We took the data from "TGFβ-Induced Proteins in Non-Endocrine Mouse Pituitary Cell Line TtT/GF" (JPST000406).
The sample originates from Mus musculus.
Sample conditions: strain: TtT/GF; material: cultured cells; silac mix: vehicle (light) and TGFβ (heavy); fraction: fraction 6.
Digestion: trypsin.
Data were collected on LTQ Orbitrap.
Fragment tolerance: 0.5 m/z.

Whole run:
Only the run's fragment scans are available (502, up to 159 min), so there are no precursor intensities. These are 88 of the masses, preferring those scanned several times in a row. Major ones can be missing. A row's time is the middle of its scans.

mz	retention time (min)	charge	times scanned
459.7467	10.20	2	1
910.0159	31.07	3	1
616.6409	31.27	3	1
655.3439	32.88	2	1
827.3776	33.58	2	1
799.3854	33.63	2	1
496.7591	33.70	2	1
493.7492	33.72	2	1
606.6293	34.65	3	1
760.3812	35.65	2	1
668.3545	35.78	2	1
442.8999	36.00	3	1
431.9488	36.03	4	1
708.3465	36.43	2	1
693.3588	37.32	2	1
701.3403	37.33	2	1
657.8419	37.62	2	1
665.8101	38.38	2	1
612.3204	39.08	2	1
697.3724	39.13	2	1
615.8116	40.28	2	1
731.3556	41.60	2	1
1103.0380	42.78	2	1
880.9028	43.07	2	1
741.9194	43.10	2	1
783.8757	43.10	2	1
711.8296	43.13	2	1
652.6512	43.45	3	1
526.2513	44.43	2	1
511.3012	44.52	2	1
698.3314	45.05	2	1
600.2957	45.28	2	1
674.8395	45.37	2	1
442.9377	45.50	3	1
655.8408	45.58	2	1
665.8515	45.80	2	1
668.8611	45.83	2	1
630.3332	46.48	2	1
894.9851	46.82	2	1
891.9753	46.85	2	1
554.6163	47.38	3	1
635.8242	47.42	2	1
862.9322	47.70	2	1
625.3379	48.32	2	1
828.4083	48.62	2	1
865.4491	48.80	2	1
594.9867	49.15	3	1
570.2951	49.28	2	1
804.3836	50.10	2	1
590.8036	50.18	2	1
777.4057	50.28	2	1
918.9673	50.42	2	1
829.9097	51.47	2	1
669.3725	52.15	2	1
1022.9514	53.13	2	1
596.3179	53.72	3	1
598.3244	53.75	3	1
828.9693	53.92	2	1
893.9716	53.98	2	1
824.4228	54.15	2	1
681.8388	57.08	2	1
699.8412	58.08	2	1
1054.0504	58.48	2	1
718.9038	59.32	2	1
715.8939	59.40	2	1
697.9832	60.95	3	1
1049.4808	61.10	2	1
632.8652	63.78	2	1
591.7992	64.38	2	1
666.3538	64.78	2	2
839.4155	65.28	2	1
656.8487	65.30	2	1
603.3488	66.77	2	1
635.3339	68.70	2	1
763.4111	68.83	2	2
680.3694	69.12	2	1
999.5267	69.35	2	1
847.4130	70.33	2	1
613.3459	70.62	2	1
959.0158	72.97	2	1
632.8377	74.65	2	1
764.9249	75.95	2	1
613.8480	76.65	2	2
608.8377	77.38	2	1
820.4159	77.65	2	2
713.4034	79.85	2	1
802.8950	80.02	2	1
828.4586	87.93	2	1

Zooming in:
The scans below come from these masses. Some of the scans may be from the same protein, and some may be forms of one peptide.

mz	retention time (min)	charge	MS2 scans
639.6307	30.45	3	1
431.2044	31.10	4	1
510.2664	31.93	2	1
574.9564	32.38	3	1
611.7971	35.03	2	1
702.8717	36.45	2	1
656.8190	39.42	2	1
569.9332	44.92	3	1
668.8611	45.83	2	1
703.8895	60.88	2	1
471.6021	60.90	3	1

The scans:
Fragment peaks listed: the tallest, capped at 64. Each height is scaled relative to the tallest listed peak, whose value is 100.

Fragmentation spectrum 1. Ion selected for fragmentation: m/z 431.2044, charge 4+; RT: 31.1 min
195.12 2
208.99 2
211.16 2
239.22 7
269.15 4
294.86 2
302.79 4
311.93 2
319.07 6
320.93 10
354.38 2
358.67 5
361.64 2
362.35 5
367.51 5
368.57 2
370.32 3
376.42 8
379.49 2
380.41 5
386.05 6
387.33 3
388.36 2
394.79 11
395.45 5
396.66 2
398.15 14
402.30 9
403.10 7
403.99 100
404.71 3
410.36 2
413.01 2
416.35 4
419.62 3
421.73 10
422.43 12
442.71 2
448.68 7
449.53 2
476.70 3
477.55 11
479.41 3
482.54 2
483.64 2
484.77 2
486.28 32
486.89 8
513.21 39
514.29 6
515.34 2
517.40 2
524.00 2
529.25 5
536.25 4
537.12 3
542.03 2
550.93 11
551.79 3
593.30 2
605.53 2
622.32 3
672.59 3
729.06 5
Best match: HMEDTHPDHQDILK[+6.0201]
Reliability: 99%
Source protein: Rho guanine nucleotide exchange factor 6 (Arhgef6, Q8K4I3)
Ion assignments:
- y10^3, 403.99
- b4, 513.21
- y8^2, 486.28
- b3, 398.15
- b9^2, 550.93
- b4 isotope, 514.29
- b2, 269.15
- y5, 622.32

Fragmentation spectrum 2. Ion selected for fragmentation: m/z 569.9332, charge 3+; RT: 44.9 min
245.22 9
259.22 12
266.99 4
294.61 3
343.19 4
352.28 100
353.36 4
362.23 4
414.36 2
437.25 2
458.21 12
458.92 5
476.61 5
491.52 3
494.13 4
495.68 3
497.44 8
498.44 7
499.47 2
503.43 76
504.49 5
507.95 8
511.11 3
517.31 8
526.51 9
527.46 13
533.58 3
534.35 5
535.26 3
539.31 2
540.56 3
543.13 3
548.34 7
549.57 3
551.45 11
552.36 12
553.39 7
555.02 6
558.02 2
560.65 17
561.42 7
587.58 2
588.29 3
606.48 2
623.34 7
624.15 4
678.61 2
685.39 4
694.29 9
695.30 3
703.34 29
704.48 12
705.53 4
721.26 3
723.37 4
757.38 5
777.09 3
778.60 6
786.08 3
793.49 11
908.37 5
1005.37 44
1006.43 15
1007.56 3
Best match: HELHADPDVC[+57.0215]AYFK[+6.0201]
Reliability: 99%
Source protein: Transmembrane protein 87B (Tmem87b, Q8BKU8)
Ion assignments:
- a3 or b6^2, 352.28
- y8^2, 503.43
- y8, 1005.37
- b6, 703.34
- y9^2, 560.65
- y8 isotope, 1006.43
- b4^2, 259.22
- b6 isotope, 704.48
- b8^2, 458.21
- y6, 793.49
- y5, 694.29
- b9^2, 507.95
- b4, 517.31
- b11^2, 623.34
- y4, 534.35
- y7, 908.37
- b3-H2O, 362.23
- b2, 266.99
- b5, 588.29
- y13^2, 786.08
- y5 isotope, 695.30

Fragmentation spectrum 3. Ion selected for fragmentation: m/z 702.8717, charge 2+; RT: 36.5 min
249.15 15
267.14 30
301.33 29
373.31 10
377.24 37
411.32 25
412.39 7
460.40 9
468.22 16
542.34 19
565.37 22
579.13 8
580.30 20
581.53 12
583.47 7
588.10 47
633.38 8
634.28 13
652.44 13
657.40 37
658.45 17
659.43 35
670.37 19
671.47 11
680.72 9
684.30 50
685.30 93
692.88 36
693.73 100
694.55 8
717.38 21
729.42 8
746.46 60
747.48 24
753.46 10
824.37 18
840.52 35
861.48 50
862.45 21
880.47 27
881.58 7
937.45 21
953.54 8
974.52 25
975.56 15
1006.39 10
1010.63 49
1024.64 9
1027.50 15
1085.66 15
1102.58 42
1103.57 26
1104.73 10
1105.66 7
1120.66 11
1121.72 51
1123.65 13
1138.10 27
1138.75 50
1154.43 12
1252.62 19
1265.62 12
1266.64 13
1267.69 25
Best match: HEQGLSTALSVEK[+6.0201]
Reliability: 99%
Source protein: Splicing factor 45 (Rbm17, Q8JZX4)
Ion assignments:
- p-H2O^2, 693.73
- y11, 1138.75
- y10, 1010.63
- y8, 840.52
- b2, 267.14
- y12, 1267.69
- b5, 565.37
- b9, 937.45
- b12, 1252.62
- b8, 824.37
- y4, 468.22
- b2-H2O, 249.15
- y6, 652.44
- b11, 1123.65
- y11-H2O, 1120.66
- y7, 753.46
- b10, 1024.64
- y9, 953.54

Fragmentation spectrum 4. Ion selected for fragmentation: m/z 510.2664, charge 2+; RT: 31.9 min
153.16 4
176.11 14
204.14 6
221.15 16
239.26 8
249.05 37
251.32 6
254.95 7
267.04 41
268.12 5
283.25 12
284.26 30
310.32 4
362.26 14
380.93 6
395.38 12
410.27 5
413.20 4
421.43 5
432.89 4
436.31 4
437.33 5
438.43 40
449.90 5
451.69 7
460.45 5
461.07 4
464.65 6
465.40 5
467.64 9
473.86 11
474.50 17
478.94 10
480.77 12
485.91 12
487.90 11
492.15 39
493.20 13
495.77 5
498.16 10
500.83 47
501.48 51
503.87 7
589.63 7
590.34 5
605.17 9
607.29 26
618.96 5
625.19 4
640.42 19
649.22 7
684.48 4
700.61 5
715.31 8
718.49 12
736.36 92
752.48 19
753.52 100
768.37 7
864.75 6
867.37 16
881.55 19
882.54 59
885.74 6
Best match: HELQVEMK[+6.0201]
Reliability: 99%
Source protein: Protein diaphanous homolog 1 (Diaph1, O08808)
Ion assignments:
- y6, 753.52
- b6, 736.36
- y7, 882.54
- p-H2O^2, 501.48
- b2, 267.04
- b2-H2O, 249.05
- y2, 284.26
- b5, 607.29
- y5, 640.42
- b7, 867.37
- b3-H2O, 362.26
- b6-H2O, 718.49
- a2, 239.26
- b5-NH3, 590.34
- y1, 153.16
- y3, 413.20

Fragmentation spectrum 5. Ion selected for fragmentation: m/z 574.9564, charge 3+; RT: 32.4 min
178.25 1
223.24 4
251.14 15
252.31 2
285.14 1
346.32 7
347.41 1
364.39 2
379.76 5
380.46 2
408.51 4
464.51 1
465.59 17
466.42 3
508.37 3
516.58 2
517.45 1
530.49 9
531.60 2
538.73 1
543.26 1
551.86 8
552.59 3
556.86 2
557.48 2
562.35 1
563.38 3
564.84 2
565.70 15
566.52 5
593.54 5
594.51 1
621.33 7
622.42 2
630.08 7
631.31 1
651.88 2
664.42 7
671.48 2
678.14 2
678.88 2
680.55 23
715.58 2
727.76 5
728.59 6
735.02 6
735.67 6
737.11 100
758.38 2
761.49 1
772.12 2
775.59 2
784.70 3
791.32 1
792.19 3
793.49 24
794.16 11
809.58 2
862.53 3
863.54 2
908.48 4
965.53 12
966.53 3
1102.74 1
Best match: HLLGAEHGDEAQGGGLR[+6.0201]
Reliability: 99%
Source protein: WD repeat-containing protein 18 (Wdr18, Q4VBE8)
Ion assignments:
- y15^2, 737.11
- y8 or y16^2, 793.49
- y14^2, 680.55
- b9^2 or y5, 465.59
- b2, 251.14
- b11^2, 565.70
- y10, 965.53
- b10^2, 530.49
- y11^2, 551.86
- b6, 621.33
- y7, 664.42
- b3-H2O, 346.32
- b12^2, 630.08
- y6, 593.54
- b7^2, 379.76
- y9, 908.48
- a2, 223.24
- y10 isotope, 966.53
- y14-H2O^2, 671.48
- b15^2, 715.58
- b6 isotope, 622.42
- y6 isotope, 594.51

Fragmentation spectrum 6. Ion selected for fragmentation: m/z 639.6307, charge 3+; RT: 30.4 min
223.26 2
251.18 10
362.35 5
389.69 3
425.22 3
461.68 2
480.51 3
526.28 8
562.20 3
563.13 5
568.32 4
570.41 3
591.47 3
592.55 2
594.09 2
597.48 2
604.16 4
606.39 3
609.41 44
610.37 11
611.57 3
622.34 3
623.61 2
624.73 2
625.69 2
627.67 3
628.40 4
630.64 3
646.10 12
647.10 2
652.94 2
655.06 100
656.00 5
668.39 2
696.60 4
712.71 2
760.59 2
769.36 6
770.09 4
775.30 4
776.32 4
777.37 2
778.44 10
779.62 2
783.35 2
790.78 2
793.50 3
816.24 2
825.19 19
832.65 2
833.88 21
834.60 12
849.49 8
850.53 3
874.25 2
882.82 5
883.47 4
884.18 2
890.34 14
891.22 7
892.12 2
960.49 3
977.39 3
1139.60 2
Best match: HLENDPSFQAHDTSGQK[+6.0201]
Reliability: 99%
Source protein: E3 SUMO-protein ligase RanBP2 (Ranbp2, Q9ERU9)
Ion assignments:
- y12^2, 655.06
- b5, 609.41
- y15^2, 833.88
- y15-H2O^2, 825.19
- y16^2, 890.34
- y12-H2O^2, 646.10
- b5 isotope, 610.37
- b2, 251.18
- y7, 778.44
- y5, 526.28
- y8, 849.49
- y14^2, 769.36
- b12^2, 696.60
- b7, 793.50
- y8 isotope, 850.53
- b10^2, 570.41
- y9-NH3, 960.49
- y11^2, 606.39
- b10, 1139.60
- a2, 223.26
- y7 isotope, 779.62

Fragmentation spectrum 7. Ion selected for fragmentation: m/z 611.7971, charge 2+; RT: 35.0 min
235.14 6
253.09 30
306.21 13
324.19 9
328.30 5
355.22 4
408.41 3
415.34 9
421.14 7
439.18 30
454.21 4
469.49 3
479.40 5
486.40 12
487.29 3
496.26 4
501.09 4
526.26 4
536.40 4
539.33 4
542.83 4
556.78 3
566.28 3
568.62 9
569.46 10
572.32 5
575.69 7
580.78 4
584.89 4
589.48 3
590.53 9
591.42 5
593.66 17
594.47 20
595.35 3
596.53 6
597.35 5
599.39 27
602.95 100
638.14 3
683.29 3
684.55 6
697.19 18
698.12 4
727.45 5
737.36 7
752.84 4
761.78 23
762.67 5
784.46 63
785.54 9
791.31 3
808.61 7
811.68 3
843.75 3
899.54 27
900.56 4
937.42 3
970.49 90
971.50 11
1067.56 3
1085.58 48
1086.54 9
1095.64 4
Best match: HDADGLQASFR[+6.0201]
Reliability: 99%
Source protein: Ribonuclease H2 subunit C (Rnaseh2c, Q9CQ18)
Ion assignments:
- p-H2O^2, 602.95
- y9, 970.49
- y7, 784.46
- y10, 1085.58
- b2, 253.09
- b4, 439.18
- y8, 899.54
- b3-H2O, 306.21
- y4, 486.40
- y9 isotope, 971.50
- b3, 324.19
- y10 isotope, 1086.54
- y3, 415.34
- y7 isotope, 785.54
- b7, 737.36
- b4-H2O, 421.14
- b2-H2O, 235.14
- y6, 727.45
- y2, 328.30
- y8 isotope, 900.56
- b5, 496.26
- y4 isotope, 487.29
- y10-H2O, 1067.56
- b8-NH3, 791.31

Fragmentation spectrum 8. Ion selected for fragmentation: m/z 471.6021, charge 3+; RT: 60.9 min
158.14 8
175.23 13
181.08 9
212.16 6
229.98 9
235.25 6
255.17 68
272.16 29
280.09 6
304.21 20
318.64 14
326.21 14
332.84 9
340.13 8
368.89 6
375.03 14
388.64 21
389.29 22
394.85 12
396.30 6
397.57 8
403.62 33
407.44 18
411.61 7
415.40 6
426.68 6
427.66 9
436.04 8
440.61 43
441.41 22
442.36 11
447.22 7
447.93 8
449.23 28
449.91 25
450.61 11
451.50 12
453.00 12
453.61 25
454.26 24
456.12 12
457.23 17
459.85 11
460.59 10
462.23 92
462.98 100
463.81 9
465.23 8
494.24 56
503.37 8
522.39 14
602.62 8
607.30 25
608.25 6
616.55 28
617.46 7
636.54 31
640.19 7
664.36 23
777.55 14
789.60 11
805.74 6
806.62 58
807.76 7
Best match: HENIIGINDIIR[+6.0201]
Reliability: 99%
Source protein: Mitogen-activated protein kinase 1 (Mapk1, P63085)
Ion assignments:
- y7, 806.62
- b4, 494.24
- y7^2, 403.62
- y5, 636.54
- b5, 607.30
- b6, 664.36
- b7^2 or y3-H2O, 389.29
- b5^2, 304.21
- y3, 407.44
- y4, 522.39
- b7, 777.55
- y8^2, 460.59
- y1, 181.08
- b6^2, 332.84
- y7 isotope, 807.76
- b5 isotope, 608.25

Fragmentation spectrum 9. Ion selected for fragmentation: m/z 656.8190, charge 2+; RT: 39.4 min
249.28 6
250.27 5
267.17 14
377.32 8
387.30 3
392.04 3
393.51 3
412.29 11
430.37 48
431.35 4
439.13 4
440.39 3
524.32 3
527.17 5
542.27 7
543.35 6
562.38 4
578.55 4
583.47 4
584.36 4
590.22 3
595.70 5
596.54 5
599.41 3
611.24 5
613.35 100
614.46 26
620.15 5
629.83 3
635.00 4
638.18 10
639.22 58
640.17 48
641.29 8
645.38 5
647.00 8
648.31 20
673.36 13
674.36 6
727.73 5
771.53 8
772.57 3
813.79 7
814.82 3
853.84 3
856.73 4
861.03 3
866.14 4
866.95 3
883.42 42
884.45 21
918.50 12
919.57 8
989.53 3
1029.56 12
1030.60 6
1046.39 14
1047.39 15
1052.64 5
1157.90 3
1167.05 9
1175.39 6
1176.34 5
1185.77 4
Best match: HEQFMPIPADK
Reliability: 99%
Source protein: Protein PRRC2C (Prrc2c, Q3TLH4)
Ion assignments:
- y4, 430.37
- b7, 883.42
- b7 isotope, 884.45
- b2, 267.17
- y9, 1046.39
- b5, 673.36
- y8, 918.50
- y9-NH3, 1029.56
- y4-H2O, 412.29
- y8 isotope, 919.57
- y7, 771.53
- b4, 542.27
- y9-NH3 isotope, 1030.60
- b5 isotope, 674.36
- y4 isotope, 431.35
- b4-H2O, 524.32
- y7 isotope, 772.57

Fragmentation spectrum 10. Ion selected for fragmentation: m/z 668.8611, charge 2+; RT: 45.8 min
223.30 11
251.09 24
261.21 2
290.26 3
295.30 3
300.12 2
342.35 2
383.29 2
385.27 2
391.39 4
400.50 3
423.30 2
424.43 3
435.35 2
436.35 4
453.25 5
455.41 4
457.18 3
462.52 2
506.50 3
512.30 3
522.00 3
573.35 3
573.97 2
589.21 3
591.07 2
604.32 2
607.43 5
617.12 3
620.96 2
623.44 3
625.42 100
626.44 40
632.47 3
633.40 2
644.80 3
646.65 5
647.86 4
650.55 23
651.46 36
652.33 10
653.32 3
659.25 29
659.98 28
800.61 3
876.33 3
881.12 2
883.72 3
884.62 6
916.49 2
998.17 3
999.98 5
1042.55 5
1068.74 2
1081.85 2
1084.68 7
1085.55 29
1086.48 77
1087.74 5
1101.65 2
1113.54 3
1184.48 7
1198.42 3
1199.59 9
Best match: HISDTVFLEAAK[+6.0201]
Reliability: 99%
Source protein: NAD-dependent malic enzyme, mitochondrial (Me2, Q99KE1)
Ion assignments:
- y10, 1086.48
- a10, 1085.55
- p-H2O^2, 659.98
- b2, 251.09
- a2, 223.30
- y11, 1199.59
- b11, 1184.48
- y8, 884.62
- b9, 1042.55
- b4, 453.25
- y3, 295.30
- y4, 424.43
- b10, 1113.54

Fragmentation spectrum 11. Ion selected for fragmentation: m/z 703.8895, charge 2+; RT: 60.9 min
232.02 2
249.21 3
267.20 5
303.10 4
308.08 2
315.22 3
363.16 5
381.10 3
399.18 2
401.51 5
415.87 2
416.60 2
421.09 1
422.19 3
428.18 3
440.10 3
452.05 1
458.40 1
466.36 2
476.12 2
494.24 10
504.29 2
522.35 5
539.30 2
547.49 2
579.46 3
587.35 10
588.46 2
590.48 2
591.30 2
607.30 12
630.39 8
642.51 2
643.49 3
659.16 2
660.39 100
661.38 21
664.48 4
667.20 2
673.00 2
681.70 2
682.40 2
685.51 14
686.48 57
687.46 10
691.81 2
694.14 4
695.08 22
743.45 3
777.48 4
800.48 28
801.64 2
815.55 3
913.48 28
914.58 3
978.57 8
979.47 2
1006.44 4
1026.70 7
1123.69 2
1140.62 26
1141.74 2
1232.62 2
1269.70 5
Relative to scan 8, this peptide measures about 6.02 Da lighter. The peaks in common include scan 8's b4, b5, b6 and b7. Shifted by that mass: scan 8's y5 to 630.39, y7 to 800.48.
Best match: HENIIGINDIIR
Reliability: 99%
Source protein: Mitogen-activated protein kinase 1 (Mapk1, P63085)
Ion assignments:
- y7, 800.48
- y8, 913.48
- y10, 1140.62
- p-H2O^2, 695.08
- b5, 607.30
- b4, 494.24
- a9, 978.57
- y5, 630.39
- y9, 1026.70
- b3-H2O, 363.16
- y11, 1269.70
- b2, 267.20
- b9, 1006.44
- b7, 777.48
- b6, 664.48
- b2-H2O, 249.21
- b3, 381.10
- y6, 743.45
- a5, 579.46
- y8 isotope, 914.58
- b11, 1232.62
- y10 isotope, 1141.74
- a4, 466.36
- y7 isotope, 801.64

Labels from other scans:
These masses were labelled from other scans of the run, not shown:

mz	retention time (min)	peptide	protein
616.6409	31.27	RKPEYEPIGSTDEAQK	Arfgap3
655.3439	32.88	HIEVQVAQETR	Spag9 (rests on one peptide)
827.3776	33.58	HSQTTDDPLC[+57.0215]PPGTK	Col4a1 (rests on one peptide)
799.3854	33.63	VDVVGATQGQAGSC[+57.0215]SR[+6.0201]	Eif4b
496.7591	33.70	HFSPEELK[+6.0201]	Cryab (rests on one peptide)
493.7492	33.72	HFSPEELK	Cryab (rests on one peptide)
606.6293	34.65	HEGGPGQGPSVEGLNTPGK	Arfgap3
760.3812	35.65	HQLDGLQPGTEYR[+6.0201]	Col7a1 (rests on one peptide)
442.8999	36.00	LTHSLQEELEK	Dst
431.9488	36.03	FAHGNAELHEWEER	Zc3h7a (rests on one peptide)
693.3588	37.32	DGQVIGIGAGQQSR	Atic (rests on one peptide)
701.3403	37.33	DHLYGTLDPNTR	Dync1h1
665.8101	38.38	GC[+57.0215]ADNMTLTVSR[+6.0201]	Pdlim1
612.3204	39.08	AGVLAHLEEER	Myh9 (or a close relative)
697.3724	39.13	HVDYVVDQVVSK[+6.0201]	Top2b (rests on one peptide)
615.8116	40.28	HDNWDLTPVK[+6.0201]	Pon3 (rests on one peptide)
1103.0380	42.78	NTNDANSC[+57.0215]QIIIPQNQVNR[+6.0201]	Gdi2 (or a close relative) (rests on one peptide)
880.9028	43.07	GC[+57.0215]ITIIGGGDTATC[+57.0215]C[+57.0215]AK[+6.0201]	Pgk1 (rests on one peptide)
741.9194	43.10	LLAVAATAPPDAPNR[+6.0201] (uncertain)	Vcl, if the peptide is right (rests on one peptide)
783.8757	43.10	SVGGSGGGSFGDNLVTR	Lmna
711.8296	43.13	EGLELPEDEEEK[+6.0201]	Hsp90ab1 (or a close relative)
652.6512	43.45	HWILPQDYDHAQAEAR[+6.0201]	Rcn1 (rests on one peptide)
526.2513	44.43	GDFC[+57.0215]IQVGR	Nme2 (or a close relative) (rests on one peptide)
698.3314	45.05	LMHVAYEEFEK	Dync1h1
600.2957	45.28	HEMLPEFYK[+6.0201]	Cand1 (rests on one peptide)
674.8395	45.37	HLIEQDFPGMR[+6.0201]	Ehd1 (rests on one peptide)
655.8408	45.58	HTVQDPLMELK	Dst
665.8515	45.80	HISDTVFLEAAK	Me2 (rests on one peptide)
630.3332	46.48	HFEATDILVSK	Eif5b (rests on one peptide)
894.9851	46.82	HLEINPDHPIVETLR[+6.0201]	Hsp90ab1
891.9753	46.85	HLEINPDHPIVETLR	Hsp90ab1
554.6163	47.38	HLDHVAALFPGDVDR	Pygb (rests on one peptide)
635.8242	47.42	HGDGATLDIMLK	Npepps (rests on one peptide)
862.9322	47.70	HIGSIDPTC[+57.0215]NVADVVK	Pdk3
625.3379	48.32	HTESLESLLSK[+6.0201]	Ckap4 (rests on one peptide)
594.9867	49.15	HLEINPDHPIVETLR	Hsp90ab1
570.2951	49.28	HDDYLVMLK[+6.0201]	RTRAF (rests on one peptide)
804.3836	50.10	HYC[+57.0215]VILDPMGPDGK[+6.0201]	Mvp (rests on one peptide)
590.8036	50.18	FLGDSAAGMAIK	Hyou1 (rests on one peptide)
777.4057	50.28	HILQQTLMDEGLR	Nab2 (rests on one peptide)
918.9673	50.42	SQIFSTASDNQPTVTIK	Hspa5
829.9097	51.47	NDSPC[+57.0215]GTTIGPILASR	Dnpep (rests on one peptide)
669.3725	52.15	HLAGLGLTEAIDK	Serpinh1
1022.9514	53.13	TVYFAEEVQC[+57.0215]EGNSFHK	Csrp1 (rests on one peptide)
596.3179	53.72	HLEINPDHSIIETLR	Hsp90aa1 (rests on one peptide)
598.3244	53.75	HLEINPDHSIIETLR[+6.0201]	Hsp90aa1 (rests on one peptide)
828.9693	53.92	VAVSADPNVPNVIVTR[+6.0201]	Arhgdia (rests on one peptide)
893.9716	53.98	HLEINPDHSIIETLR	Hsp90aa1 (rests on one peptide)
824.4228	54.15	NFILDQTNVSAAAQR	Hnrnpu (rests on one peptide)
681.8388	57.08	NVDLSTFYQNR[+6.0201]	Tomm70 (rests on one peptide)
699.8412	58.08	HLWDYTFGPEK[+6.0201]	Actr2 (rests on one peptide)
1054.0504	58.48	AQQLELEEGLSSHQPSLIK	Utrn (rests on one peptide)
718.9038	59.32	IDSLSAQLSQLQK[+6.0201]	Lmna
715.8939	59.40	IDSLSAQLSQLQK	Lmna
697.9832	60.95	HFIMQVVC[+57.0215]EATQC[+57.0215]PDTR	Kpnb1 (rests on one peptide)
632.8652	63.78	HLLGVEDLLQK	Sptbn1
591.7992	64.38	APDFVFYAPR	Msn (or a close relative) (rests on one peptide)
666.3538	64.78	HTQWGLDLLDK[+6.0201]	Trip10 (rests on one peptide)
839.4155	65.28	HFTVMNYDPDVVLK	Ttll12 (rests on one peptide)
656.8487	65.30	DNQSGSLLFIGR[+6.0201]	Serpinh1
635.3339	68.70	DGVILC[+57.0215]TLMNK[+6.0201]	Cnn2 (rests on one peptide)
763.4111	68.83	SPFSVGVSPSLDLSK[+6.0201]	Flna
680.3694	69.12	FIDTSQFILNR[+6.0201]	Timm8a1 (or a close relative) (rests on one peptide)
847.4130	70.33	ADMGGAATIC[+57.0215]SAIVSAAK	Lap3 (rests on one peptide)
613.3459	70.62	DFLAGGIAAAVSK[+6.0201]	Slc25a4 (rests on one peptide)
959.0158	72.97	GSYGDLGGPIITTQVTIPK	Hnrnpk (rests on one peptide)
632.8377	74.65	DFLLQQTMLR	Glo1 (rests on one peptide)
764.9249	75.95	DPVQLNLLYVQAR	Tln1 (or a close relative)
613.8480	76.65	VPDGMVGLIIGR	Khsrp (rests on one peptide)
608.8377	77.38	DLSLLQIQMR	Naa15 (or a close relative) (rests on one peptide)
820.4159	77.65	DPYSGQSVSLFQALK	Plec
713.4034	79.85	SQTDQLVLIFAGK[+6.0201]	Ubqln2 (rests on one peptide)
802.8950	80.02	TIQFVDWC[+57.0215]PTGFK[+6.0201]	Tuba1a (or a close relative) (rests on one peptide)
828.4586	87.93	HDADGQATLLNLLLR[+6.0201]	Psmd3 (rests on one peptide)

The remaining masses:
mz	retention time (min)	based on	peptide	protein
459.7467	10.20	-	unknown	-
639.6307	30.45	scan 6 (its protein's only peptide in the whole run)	HLENDPSFQAHDTSGQK[+6.0201]	Ranbp2 (rests on one peptide)
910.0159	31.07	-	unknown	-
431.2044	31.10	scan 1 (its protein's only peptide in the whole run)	HMEDTHPDHQDILK[+6.0201]	Arhgef6 (rests on one peptide)
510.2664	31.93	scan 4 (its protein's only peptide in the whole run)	HELQVEMK[+6.0201]	Diaph1 (rests on one peptide)
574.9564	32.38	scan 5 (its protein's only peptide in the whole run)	HLLGAEHGDEAQGGGLR[+6.0201]	Wdr18 (rests on one peptide)
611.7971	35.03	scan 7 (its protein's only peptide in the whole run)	HDADGLQASFR[+6.0201]	Rnaseh2c (rests on one peptide)
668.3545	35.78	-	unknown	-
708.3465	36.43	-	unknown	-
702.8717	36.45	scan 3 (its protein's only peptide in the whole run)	HEQGLSTALSVEK[+6.0201]	Rbm17 (rests on one peptide)
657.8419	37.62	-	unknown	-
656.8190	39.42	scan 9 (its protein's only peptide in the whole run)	HEQFMPIPADK	Prrc2c (rests on one peptide)
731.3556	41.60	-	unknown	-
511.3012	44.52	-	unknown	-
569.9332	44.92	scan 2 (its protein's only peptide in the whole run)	HELHADPDVC[+57.0215]AYFK[+6.0201]	Tmem87b (rests on one peptide)
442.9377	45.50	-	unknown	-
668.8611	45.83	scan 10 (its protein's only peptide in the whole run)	HISDTVFLEAAK[+6.0201]	Me2 (rests on one peptide)
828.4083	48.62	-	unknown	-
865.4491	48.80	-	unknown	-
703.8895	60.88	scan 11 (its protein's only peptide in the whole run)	HENIIGINDIIR	Mapk1 (rests on one peptide)
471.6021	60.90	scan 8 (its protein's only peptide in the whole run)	HENIIGINDIIR[+6.0201]	Mapk1 (rests on one peptide)
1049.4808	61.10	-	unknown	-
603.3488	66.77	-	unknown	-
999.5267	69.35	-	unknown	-